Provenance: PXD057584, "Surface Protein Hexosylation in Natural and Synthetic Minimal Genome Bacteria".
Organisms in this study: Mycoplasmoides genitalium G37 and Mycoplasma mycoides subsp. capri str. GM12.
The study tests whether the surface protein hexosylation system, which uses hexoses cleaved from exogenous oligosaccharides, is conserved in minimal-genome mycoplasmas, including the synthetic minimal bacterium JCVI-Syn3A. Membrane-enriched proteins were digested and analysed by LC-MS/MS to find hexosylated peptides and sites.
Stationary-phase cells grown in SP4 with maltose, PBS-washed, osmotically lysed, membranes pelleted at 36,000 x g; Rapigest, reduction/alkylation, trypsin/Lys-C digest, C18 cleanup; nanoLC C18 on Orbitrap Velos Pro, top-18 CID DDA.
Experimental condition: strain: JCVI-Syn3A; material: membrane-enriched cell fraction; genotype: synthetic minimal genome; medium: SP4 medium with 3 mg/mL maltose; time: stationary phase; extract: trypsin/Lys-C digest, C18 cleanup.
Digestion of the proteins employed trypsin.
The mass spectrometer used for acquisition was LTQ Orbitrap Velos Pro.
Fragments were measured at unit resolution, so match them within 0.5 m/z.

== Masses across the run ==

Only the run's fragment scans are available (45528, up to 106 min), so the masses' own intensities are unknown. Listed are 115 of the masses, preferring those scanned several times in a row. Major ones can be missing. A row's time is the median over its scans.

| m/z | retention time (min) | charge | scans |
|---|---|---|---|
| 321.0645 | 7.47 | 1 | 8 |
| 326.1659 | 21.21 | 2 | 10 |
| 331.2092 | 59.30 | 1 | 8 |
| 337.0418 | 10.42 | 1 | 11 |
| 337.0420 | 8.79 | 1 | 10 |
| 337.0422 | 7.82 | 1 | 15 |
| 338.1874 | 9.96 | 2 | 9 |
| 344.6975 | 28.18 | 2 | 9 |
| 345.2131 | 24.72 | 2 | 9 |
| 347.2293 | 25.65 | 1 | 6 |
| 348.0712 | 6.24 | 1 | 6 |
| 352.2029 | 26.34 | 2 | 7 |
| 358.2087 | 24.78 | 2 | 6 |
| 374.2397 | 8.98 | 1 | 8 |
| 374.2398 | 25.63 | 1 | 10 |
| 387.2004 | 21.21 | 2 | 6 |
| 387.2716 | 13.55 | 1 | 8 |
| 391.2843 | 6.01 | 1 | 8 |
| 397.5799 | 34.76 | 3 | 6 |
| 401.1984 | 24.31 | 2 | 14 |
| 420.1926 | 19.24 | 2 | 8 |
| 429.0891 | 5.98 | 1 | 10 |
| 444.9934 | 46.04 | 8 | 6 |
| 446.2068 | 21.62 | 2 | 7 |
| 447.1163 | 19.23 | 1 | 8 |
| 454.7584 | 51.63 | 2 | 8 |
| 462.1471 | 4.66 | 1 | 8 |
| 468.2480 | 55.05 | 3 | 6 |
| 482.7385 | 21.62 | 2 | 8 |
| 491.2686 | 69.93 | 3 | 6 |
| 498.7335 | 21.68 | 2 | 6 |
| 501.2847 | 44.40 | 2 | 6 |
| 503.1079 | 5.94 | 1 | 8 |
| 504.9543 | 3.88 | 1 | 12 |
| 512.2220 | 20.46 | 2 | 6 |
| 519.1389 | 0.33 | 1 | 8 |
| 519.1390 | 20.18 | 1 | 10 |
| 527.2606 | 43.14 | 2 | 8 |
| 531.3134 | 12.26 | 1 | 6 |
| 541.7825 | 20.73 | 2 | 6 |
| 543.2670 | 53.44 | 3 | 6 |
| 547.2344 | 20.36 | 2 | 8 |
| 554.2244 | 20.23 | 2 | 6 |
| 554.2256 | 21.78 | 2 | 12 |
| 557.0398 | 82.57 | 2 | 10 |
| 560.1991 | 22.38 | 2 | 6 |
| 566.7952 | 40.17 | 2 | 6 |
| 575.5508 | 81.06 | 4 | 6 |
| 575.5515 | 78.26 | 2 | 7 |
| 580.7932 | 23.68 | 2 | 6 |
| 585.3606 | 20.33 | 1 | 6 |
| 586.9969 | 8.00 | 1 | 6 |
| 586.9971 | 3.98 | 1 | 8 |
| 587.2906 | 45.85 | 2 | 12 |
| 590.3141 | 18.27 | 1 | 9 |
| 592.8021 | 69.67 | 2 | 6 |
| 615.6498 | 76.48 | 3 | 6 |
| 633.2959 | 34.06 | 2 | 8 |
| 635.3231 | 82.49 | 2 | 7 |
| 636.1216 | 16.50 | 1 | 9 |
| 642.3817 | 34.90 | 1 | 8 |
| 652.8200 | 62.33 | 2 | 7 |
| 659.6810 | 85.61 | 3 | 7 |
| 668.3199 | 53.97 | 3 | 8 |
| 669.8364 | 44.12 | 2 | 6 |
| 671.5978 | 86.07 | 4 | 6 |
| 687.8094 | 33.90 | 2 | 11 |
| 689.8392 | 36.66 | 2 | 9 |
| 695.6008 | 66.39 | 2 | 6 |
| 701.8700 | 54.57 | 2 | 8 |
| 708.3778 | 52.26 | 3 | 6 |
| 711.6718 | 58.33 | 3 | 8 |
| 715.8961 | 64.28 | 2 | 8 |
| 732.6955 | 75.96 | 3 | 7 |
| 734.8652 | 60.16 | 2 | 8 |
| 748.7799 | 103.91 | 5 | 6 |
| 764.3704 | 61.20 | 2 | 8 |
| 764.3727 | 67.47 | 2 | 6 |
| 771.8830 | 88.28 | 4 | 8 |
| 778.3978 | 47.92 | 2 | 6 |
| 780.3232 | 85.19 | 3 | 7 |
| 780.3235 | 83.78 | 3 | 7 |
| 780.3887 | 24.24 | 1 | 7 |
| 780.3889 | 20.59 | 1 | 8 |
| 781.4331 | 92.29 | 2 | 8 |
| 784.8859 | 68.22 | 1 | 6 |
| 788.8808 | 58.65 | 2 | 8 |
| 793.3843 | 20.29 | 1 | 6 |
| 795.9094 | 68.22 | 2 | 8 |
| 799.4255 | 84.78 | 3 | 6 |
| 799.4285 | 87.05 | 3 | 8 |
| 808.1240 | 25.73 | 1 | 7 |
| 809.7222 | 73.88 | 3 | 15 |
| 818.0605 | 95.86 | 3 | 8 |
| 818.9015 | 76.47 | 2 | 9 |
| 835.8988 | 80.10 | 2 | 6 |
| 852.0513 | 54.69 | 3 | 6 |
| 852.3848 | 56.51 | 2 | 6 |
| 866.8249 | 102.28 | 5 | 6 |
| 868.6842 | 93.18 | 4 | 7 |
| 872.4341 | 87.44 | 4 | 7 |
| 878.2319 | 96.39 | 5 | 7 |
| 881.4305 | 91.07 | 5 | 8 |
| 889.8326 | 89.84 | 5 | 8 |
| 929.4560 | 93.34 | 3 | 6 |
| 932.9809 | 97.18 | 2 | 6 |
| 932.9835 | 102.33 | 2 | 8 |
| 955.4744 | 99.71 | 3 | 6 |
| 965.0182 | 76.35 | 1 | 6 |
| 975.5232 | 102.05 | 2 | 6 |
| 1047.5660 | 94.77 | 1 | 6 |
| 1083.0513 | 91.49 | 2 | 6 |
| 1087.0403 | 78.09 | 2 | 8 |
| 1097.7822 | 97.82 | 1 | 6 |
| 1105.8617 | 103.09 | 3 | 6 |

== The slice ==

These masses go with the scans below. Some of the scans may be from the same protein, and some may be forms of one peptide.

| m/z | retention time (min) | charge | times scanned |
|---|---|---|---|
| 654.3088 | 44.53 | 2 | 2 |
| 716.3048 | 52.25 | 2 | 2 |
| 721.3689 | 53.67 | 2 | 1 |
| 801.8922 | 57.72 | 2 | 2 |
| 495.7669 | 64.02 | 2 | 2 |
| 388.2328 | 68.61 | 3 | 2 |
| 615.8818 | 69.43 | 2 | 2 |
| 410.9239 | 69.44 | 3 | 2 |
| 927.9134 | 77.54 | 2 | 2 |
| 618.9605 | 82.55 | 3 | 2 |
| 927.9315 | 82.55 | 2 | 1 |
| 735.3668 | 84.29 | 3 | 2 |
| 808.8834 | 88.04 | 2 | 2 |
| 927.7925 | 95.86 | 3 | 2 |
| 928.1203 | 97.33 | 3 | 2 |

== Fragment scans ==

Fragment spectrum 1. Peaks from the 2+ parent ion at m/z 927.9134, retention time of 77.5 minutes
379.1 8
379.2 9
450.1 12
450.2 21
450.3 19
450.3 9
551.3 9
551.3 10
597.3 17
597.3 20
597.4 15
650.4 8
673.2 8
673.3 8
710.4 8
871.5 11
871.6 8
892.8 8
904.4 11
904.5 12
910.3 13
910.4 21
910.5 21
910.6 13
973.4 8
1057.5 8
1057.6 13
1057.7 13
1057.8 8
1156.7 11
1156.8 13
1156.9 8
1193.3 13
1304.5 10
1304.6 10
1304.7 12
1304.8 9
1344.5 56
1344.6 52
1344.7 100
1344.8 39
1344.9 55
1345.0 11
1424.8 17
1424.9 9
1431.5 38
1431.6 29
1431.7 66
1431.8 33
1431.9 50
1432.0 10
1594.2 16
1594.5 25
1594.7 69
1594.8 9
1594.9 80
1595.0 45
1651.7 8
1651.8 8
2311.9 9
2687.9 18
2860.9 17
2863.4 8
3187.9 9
Peak annotations:
ion	m/z
y5	551.3
y6	650.4
y11++	673.2
y14++	871.5
y8	973.4
b10	1304.7
y11	1344.7
y12	1431.7
y13	1594.9
b13	1651.8
Top candidate: IFYSPNC(cam)C(cam)YVFAEGK (fairly confident, 90%)

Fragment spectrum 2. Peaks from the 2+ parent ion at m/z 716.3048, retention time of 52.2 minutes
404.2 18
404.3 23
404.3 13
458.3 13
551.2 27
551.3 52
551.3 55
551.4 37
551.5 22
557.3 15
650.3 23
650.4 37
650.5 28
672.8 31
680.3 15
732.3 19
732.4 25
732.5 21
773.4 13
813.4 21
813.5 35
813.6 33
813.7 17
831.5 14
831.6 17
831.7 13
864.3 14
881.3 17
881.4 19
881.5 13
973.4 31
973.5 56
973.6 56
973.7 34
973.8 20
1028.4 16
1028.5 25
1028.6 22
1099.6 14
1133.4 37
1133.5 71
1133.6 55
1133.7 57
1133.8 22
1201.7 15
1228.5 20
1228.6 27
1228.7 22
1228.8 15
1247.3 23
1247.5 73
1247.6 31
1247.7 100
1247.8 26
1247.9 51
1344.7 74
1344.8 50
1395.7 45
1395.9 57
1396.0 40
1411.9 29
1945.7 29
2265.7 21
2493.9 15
Compared with scan 1, the neutral mass is about 423.22 Da lighter. The peaks in common include that scan's y5, y6, y8, y11 and y11++. Moved by the same mass: that scan's b10 to 881.4 (b7 here), b13 to 1228.6 (b10 here).
Peak annotations:
ion	m/z
y4	404.3
y5	551.3
y6	650.4
y11++	672.8
y7	813.5
b7-NH3	864.3
b7	881.4
y8	973.6
b8	1028.5
b9	1099.6
y9	1133.5
b10	1228.6
y10	1247.7
y11	1344.7
Top candidate: SPNC(cam)C(cam)YVFAEGK (confident, 99%)

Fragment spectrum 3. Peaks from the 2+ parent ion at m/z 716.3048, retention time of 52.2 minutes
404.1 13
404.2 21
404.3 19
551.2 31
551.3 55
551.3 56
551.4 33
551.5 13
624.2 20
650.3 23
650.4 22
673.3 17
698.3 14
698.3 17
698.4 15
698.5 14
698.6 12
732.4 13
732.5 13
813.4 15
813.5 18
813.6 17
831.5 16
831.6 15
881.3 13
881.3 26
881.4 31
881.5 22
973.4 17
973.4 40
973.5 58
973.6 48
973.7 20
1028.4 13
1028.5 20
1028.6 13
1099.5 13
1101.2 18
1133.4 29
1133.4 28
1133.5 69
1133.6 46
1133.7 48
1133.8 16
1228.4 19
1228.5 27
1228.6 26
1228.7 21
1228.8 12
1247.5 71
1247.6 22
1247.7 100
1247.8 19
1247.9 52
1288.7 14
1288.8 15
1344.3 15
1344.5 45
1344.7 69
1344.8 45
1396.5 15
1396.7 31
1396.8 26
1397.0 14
Same precursor as scan 2 and at about the same time. The peaks in common include scan 2's y4, y5, y6, y7, y8, y9, y10 and y11.
Peak annotations:
ion	m/z
y4	404.2
y5	551.3
y6	650.3
y7	813.5
b7	881.4
y8	973.5
b8	1028.5
b9	1099.5
y9	1133.5
b10	1228.5
y10	1247.7
y11	1344.7
Top candidate: SPNC(cam)C(cam)YVFAEGK (confident, 99%)

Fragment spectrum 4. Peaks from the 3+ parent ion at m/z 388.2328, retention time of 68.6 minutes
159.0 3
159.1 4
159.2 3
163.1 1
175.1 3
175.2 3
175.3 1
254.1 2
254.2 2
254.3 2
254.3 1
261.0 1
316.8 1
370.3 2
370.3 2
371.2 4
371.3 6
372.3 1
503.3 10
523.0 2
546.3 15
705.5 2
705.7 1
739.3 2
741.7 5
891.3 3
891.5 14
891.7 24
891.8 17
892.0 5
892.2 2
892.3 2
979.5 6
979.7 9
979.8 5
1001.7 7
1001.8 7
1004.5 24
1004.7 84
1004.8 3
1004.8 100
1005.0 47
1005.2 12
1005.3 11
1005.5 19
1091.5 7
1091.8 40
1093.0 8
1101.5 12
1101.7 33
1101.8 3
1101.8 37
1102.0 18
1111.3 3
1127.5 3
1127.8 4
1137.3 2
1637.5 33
Peak annotations:
ion	m/z
b2	159.1
b3-H2O	254.2
b7++	371.3
y9++	546.3
b7	741.7
y7	891.7
y8	1004.8
y9	1091.8
y9 13C	1093.0
Top candidate: ASLLQIDKFK (fairly confident, 85%); alternatively anything else (doubtful, 15%)

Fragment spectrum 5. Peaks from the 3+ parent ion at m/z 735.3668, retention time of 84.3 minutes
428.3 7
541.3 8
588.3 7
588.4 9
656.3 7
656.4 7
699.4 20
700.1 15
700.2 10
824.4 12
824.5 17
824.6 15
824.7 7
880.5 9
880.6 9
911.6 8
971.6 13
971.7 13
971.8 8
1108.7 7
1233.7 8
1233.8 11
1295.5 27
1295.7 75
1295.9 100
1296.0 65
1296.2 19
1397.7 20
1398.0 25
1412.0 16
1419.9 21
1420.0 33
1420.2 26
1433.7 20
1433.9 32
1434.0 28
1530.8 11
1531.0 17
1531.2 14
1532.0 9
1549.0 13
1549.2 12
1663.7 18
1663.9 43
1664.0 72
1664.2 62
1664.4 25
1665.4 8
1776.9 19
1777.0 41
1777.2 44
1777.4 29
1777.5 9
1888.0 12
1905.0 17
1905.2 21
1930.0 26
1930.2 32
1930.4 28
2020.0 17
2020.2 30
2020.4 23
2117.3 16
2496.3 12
Peak annotations:
ion	m/z
b4	428.3
b5	541.3
b6	656.3
y7	824.5
y8	971.7
y9	1108.7
b11	1233.8
y12	1420.0
y13-H2O	1531.0
y13	1549.0
y14	1664.0
y15	1777.2
y16	1905.2
y17	2020.2
y18	2117.3
Top candidate: SPDQIDEPITHFYIVTNSK (leaning, 75%); alternatively anything else (doubtful, 25%)

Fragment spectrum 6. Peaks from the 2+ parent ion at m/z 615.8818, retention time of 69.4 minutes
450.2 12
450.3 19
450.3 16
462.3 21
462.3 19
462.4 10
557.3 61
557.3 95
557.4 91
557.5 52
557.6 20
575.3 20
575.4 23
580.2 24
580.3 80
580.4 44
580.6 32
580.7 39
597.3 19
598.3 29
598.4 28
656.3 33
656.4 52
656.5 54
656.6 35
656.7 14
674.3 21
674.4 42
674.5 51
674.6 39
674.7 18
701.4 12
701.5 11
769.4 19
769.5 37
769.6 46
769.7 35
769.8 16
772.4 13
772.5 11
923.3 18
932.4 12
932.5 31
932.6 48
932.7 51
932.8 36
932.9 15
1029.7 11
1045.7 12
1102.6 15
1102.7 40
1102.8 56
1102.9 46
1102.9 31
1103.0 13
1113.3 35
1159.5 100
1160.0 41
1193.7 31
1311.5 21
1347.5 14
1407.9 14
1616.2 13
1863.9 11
Peak annotations:
ion	m/z
b4	462.3
y5	557.3
b5	575.4
y6	656.5
b6	674.5
y7	769.6
y8	932.7
y9	1045.7
y10	1102.8
Top candidate: KGIYLVPITAR (fairly confident, 90%)

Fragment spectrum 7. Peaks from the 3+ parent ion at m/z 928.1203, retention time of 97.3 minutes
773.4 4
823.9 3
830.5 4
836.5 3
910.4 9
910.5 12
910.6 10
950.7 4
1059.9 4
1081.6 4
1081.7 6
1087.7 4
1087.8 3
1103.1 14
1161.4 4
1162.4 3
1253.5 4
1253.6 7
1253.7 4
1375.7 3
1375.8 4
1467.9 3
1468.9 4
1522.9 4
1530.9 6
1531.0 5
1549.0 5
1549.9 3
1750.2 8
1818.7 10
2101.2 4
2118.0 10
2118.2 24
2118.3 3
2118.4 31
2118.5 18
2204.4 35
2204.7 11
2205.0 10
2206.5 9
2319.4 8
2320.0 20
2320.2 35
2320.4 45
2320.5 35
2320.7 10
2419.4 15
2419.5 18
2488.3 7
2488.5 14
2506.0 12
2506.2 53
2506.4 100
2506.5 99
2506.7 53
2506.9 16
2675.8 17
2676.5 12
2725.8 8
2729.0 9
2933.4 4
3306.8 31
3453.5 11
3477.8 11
Peak annotations: none
Top candidate: unidentified

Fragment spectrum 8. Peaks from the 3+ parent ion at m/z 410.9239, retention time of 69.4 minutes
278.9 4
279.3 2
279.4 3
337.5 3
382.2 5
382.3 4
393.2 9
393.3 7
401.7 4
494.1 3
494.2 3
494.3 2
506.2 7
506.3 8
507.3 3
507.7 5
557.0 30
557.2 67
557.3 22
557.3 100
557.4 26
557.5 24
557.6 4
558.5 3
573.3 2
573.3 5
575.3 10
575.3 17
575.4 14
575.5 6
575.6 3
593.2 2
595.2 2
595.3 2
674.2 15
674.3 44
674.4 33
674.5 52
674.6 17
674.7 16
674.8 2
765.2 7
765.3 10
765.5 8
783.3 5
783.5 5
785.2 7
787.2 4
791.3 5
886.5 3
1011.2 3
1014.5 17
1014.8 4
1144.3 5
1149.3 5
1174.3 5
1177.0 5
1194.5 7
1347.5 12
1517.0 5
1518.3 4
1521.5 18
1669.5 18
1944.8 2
Same neutral mass as scan 6, in a different charge state and at about the same time. Recurring here: scan 6's b5, b6 and y5.
Peak annotations:
ion	m/z
y5	557.3
b5	575.3
b6	674.5
Top candidate: KGIYLVPITAR (tentative, 60%); alternatively anything else (tentative, 40%)

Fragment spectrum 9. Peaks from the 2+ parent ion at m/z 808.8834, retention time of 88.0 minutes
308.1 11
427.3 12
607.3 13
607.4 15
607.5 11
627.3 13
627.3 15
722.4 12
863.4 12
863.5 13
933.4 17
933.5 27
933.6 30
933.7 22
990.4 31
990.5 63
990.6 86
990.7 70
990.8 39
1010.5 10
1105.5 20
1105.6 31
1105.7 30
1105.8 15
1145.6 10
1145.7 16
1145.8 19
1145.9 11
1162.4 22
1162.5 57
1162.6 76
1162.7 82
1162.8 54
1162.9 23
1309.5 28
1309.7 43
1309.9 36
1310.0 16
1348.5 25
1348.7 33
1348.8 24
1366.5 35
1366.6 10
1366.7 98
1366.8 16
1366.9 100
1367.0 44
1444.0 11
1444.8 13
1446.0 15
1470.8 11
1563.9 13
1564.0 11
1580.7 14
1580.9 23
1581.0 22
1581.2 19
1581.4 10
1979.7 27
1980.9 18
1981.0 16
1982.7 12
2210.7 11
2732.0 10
Peak annotations:
ion	m/z
b3	308.1
a4	427.3
y5	607.4
b6	627.3
y6	722.4
y8	933.6
y9	990.6
b10	1010.5
y10	1105.6
y11-NH3	1145.7
y11	1162.7
y12	1309.7
y13-H2O	1348.8
y13	1366.9
b14	1470.8
Top candidate: SYGFGDGPNDFSLLK (confident, 99%)

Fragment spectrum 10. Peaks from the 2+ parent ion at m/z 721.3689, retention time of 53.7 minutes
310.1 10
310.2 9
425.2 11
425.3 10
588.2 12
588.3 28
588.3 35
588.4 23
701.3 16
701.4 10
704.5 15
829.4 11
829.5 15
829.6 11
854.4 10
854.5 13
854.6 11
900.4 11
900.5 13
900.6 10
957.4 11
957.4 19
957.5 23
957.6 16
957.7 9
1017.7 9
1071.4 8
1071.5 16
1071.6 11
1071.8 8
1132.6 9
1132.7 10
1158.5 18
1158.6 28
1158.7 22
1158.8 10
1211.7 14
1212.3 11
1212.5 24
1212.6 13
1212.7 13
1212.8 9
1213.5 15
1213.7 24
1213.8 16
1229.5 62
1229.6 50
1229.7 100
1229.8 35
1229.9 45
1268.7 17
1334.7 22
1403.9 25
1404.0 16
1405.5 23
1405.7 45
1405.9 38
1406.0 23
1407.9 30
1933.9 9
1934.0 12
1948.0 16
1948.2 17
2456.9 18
Peak annotations:
ion	m/z
y2	310.1
y3	425.2
y4	588.3
y5	701.3
y6	829.5
b9	854.5
y7	900.5
y8	957.5
b10	1017.7
y9	1071.5
b11	1132.7
y10	1158.6
y11-H2O	1211.7
y11-NH3	1212.5
y11	1229.7
Top candidate: IVASNGAQIYDYK (confident, 99%)

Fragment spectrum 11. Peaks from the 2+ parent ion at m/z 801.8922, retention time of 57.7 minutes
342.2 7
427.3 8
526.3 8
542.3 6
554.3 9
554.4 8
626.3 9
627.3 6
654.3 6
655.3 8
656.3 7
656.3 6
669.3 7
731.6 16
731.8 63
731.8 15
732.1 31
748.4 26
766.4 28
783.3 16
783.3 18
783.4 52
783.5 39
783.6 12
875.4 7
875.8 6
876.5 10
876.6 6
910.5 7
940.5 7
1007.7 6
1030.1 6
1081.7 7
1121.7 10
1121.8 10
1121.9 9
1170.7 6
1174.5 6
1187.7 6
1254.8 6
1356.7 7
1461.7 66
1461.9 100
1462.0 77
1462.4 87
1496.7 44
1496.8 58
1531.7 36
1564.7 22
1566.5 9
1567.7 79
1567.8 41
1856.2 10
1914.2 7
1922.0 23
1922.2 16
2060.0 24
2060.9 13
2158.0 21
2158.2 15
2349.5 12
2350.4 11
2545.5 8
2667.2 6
Peak annotations: none
Top candidate: unknown

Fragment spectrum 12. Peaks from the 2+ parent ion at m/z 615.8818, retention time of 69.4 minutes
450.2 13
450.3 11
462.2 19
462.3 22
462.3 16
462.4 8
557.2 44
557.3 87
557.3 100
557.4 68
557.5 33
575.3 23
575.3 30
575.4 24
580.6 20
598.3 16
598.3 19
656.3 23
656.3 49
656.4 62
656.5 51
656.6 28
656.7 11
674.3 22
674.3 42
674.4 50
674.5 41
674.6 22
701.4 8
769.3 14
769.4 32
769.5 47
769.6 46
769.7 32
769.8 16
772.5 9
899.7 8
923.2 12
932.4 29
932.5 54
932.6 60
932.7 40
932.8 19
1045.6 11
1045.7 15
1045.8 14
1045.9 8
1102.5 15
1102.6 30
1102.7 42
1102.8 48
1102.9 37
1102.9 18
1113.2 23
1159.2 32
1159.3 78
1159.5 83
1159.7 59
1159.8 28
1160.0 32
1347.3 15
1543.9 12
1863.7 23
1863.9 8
The same precursor as scan 6 and at about the same time. Shared peaks include that scan's b5, b6, y5, y6, y7, y8, y9 and y10.
Peak annotations:
ion	m/z
b4	462.3
y5	557.3
b5	575.3
y6	656.4
b6	674.4
y7	769.5
y8	932.6
y9	1045.7
y10	1102.8
Top candidate: KGIYLVPITAR (confident, 99%)

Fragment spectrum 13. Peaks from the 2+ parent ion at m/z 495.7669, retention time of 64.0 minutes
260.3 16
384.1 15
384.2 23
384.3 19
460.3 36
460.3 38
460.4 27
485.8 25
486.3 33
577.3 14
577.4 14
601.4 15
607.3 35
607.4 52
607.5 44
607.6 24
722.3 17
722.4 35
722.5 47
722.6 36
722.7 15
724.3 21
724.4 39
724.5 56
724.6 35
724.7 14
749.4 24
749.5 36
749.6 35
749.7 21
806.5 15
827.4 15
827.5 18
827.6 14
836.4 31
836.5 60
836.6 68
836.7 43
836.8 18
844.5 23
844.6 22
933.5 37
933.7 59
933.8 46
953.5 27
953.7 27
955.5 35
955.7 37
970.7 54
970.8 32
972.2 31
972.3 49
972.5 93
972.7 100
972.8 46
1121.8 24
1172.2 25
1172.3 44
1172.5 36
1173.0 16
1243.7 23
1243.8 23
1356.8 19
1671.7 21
Compared with scan 9, the neutral mass is about 626.23 Da lighter. Recurring here: that scan's y5, y6 and y8. Shifted by that mass: that scan's b10 to 384.2 (b4 here), b14 to 844.5 (b8 here).
Peak annotations:
ion	m/z
y2	260.3
b4	384.2
y4	460.3
b6-NH3	601.4
y5	607.4
y6	722.5
b8-NH3	827.5
y7	836.6
b8	844.5
y8	933.7
Top candidate: GPNDFSLLK (fairly confident, 90%)

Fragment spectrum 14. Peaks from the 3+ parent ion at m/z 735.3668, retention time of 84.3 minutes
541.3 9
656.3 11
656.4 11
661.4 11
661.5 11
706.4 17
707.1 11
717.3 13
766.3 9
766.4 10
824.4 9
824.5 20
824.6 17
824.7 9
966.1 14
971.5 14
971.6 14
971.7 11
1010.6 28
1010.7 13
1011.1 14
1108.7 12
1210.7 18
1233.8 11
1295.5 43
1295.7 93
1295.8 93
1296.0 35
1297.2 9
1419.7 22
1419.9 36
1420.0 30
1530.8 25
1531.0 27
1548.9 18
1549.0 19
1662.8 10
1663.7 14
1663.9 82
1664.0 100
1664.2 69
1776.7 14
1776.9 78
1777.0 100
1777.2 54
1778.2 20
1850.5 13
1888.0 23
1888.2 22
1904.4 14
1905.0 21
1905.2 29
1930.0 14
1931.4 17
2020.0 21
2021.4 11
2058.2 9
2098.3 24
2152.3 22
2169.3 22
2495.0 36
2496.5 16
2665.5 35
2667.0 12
Peak annotations:
ion	m/z
b5	541.3
b6	656.4
y6	661.4
y13-H2O++ or y13-NH3++	766.3
y7	824.5
y8	971.6
y17++	1010.6
y9	1108.7
b11	1233.8
y12	1419.9
y13-H2O	1530.8
y13	1549.0
y14	1664.0
y15	1777.0
y16-NH3	1888.0
y16	1905.2
y17	2020.0
b18	2058.2
Top candidate: SPDQIDEPITHFYIVTNSK (confident, 99%)

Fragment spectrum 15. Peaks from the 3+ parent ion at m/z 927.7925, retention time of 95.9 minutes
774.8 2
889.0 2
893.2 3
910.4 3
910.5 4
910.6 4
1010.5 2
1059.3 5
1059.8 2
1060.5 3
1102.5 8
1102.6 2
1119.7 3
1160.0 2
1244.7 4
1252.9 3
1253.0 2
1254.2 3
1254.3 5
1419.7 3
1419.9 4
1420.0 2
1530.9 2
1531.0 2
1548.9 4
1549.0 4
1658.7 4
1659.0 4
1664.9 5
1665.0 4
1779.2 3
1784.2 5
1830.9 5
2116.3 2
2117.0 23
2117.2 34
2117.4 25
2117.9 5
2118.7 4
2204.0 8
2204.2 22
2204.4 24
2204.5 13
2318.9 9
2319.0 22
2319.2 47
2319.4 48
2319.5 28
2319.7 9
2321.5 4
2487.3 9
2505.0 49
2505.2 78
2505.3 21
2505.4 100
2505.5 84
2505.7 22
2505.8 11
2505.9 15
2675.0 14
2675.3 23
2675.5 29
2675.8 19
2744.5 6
Against scan 14, this peptide measures about 577.28 Da heavier. The peaks in common include that scan's y12, y13 and y17++.
Peak annotations:
ion	m/z
y15++	889.0
y17++	1010.5
y18++	1059.3
y19++	1102.5
y20++	1160.0
y12	1419.9
y13-H2O	1530.9
y13	1549.0
y18	2117.2
y19	2204.4
y20	2319.4
y22-H2O	2487.3
y22	2505.4
Top candidate: YISVDSPDQIDEPITHFYIVTNSK (fairly confident, 90%)

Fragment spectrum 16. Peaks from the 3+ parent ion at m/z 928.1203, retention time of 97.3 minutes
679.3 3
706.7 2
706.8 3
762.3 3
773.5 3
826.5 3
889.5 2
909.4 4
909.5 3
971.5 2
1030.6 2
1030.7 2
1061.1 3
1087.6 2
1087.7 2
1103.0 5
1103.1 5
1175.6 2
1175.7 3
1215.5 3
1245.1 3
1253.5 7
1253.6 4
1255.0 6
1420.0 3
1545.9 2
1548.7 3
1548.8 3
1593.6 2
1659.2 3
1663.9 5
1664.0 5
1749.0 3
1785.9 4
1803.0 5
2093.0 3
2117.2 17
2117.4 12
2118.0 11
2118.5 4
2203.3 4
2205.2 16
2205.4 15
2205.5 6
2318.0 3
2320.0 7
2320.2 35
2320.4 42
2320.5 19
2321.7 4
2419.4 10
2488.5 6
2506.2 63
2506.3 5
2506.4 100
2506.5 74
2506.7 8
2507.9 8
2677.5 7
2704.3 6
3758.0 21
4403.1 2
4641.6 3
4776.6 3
Relative to scan 14, this peptide measures about 578.26 Da heavier. Recurring here: scan 14's y12, y13 and y14.
Peak annotations:
ion	m/z
b7	762.3
y19++	1103.0
y22++	1253.6
y12	1420.0
y13	1548.8
y14	1664.0
y19	2205.2
y20	2320.4
y21	2419.4
y22	2506.4
Top candidate: YISVDSPDQ(deam)IDEPITHFYIVTNSK (leaning, 65%); alternatively anything else (doubtful, 35%)

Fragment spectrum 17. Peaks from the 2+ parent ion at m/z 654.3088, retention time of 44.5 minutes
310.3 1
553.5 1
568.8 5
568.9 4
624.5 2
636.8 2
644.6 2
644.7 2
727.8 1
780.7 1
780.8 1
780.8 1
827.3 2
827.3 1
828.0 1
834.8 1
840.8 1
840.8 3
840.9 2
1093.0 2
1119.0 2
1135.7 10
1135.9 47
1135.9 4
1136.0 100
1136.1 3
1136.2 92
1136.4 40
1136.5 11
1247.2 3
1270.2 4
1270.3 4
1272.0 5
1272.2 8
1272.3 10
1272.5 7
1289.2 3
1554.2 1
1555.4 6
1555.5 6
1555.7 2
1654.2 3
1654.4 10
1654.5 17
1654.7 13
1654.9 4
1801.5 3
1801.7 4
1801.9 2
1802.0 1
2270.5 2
Peak annotations:
ion	m/z
y4	553.5
b6-H2O	624.5
y9	1136.0
Top candidate: ATPEENLNEYK (fairly confident, 90%)

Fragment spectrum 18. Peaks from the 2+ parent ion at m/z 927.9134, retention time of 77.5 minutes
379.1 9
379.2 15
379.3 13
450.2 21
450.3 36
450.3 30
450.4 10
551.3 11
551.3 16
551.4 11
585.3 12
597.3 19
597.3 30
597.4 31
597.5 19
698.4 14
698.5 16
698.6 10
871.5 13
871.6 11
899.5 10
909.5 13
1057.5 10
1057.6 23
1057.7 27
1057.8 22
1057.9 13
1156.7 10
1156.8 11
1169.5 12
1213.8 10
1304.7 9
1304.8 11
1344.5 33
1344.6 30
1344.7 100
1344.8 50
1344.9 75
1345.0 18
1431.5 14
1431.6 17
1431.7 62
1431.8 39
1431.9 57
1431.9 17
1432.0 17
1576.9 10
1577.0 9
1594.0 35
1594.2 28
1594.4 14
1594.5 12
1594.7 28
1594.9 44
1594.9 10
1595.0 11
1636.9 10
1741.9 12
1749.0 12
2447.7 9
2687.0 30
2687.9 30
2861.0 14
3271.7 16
The same precursor as scan 1 and at about the same time. Shared peaks include that scan's b10, y5, y11, y12, y13 and y14++.
Peak annotations:
ion	m/z
y5	551.3
y14++	871.5
b10	1304.8
y11	1344.7
y12	1431.7
y13-H2O	1576.9
y13	1594.9
y14	1741.9
Top candidate: IFYSPNC(cam)C(cam)YVFAEGK (tentative, 60%); alternatively anything else (tentative, 40%)

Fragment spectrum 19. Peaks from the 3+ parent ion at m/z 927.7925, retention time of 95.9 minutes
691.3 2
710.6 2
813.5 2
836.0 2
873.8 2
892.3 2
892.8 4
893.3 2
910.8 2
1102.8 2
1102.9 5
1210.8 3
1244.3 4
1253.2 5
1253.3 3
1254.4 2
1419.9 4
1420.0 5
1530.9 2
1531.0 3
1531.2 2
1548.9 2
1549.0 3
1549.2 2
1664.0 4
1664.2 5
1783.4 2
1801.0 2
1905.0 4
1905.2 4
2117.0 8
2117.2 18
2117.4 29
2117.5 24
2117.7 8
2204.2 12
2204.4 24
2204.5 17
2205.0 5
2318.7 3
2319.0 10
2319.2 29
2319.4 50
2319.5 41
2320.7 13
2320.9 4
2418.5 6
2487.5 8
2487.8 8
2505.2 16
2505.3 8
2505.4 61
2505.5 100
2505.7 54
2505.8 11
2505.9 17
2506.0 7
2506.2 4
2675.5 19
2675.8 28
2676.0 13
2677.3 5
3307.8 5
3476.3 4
Same precursor as scan 15 and at about the same time. The peaks in common include that scan's y12, y13, y18, y19, y19++, y20 and y22.
Peak annotations:
ion	m/z
y12++	710.6
y22+++	836.0
y23+++	873.8
y19++	1102.9
y22-H2O++	1244.3
y22++	1253.2
y12	1420.0
y13-H2O	1531.0
y13	1549.0
y14	1664.2
y16	1905.0
y18	2117.4
y19	2204.4
y20	2319.4
y21	2418.5
y22-H2O	2487.5
y22	2505.5
Top candidate: YISVDSPDQIDEPITHFYIVTNSK (fairly confident, 90%)

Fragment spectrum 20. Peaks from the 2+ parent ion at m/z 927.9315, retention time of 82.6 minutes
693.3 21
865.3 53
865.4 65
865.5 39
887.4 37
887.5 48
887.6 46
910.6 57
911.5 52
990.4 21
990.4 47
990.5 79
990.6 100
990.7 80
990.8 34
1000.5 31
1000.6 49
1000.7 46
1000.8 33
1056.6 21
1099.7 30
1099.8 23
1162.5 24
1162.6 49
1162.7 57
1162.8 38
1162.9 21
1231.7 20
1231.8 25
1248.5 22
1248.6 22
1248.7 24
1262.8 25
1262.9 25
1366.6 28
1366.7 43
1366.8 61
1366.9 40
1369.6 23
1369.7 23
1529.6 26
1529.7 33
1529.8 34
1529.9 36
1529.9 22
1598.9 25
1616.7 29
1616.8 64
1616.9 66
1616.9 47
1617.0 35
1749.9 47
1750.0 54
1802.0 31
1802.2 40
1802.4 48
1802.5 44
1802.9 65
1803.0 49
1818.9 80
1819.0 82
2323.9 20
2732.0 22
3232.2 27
Against scan 9, the neutral mass is about 238.10 Da heavier. Recurring here: scan 9's y9, y11 and y13. Shifted by that mass: that scan's b6 to 865.4 (b8 here), b10 to 1248.7 (b12 here).
Peak annotations:
ion	m/z
b6	693.3
b8	865.4
y9	990.6
y11	1162.7
b12-NH3	1231.7
b12	1248.7
y13	1366.8
y14	1529.9
y15-H2O	1598.9
y15	1616.9
Top candidate: THSYGFGDGPNDFSLLK (fairly confident, 85%); alternatively anything else (doubtful, 15%)

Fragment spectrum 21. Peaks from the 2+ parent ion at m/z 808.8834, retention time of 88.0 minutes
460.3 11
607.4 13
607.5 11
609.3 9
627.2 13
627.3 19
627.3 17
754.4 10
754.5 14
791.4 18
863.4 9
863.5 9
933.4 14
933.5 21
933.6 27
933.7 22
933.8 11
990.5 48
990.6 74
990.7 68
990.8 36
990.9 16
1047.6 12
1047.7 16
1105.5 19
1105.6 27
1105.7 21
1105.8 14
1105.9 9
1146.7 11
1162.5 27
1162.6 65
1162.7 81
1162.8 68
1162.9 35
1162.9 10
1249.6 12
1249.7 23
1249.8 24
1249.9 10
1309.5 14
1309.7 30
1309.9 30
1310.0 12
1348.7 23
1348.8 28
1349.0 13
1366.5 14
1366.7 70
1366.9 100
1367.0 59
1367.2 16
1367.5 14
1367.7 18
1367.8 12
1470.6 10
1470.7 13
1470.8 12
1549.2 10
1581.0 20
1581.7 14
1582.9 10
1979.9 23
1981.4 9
Same precursor as scan 9 and at about the same time. Recurring here: scan 9's b14, y5, y8, y9, y10, y11, y12 and y13.
Peak annotations:
ion	m/z
y4	460.3
y5	607.4
b6-H2O	609.3
b6	627.3
y8	933.6
y9	990.6
y10	1105.6
y11	1162.7
y12	1309.9
y13-H2O	1348.8
y13	1366.9
b14	1470.7
Top candidate: SYGFGDGPNDFSLLK (confident, 99%)

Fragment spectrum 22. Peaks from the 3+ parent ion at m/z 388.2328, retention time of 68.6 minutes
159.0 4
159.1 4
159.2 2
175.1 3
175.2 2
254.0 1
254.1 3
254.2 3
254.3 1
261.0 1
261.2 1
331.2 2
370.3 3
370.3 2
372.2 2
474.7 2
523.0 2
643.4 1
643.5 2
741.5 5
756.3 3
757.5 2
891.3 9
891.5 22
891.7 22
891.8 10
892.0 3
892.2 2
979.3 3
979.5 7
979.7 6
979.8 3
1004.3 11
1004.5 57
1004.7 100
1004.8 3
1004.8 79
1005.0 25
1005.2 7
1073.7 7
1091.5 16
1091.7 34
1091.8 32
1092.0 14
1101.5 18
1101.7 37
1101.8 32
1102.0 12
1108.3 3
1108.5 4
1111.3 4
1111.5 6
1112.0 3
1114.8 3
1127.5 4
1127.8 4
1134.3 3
The same precursor as scan 4 and at about the same time. The peaks in common include that scan's b2, b7, y7, y8 and y9.
Peak annotations:
ion	m/z
b2	159.0
b3-H2O	254.2
b7	741.5
y7	891.7
y8	1004.7
y9-H2O	1073.7
y9	1091.7
Top candidate: ASLLQIDKFK (leaning, 80%); alternatively anything else (doubtful, 20%)

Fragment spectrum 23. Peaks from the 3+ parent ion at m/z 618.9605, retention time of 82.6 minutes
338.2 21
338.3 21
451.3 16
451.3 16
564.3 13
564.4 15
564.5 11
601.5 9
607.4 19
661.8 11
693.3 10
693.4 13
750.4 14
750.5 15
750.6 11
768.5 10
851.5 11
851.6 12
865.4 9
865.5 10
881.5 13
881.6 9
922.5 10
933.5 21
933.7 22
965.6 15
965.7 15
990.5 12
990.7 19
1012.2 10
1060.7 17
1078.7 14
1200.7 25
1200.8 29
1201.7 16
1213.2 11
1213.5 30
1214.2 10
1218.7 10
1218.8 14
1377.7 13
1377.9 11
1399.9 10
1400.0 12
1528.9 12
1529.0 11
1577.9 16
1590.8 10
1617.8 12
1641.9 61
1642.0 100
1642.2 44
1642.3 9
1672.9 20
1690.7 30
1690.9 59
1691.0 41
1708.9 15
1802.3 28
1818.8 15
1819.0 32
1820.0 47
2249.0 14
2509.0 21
Same neutral mass as scan 20, in a different charge state and at about the same time. Shared peaks include scan 20's b6, b8 and y9.
Peak annotations:
ion	m/z
y5	607.4
b6	693.4
b7	750.5
b8	865.5
b9	922.5
y8	933.7
y9	990.7
b13-H2O	1377.7
b16-H2O	1690.9
b16	1708.9
Top candidate: THSYGFGDGPNDFSLLK (leaning, 75%); alternatively anything else (doubtful, 25%)

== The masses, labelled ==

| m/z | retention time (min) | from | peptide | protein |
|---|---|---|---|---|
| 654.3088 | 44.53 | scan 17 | ATPEENLNEYK | HAD hydrolase, IIB family protein (A0AAE2JT41) |
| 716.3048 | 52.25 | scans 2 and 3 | SPNC(cam)C(cam)YVFAEGK | HAD hydrolase, IIB family protein (A0AAE2JT41) |
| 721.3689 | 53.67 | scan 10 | IVASNGAQIYDYK | HAD hydrolase, IIB family protein (A0AAE2JT41) |
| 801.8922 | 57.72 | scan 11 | no label | - |
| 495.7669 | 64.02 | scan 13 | GPNDFSLLK | HAD hydrolase, IIB family protein (A0AAE2JT41) |
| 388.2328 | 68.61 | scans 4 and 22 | ASLLQIDKFK | HAD hydrolase, IIB family protein (A0AAE2JT41) |
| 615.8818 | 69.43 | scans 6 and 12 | KGIYLVPITAR | HAD hydrolase, IIB family protein (A0AAE2JT41) |
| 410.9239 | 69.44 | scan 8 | KGIYLVPITAR (uncertain) | HAD hydrolase, IIB family protein (A0AAE2JT41), if the peptide is right |
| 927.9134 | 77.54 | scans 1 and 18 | IFYSPNC(cam)C(cam)YVFAEGK | HAD hydrolase, IIB family protein (A0AAE2JT41) |
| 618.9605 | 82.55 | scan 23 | THSYGFGDGPNDFSLLK (uncertain) | HAD hydrolase, IIB family protein (A0AAE2JT41), if the peptide is right |
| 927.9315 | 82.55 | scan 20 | THSYGFGDGPNDFSLLK | HAD hydrolase, IIB family protein (A0AAE2JT41) |
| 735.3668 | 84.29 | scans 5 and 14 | SPDQIDEPITHFYIVTNSK | HAD hydrolase, IIB family protein (A0AAE2JT41) |
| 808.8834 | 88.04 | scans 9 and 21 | SYGFGDGPNDFSLLK | HAD hydrolase, IIB family protein (A0AAE2JT41) |
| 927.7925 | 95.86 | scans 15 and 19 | YISVDSPDQIDEPITHFYIVTNSK | HAD hydrolase, IIB family protein (A0AAE2JT41) |
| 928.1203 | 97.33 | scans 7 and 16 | YISVDSPDQ(deam)IDEPITHFYIVTNSK (uncertain) | HAD hydrolase, IIB family protein (A0AAE2JT41), if the peptide is right |

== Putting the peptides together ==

- Scans 1, 2, 3, 4, 6, 9, 10, 12, 13, 14, 15, 17, 19, 20 and 21: 11 peptides of HAD hydrolase, IIB family protein (TS59_0073, A0AAE2JT41, Mycoplasma mycoides). These scans cover residues 37-47, 56-65, 68-80, 111-125, 139-173 and 220-236 of its 280 residues. Scans 5, 8, 16, 18, 22 and 23 may belong here too.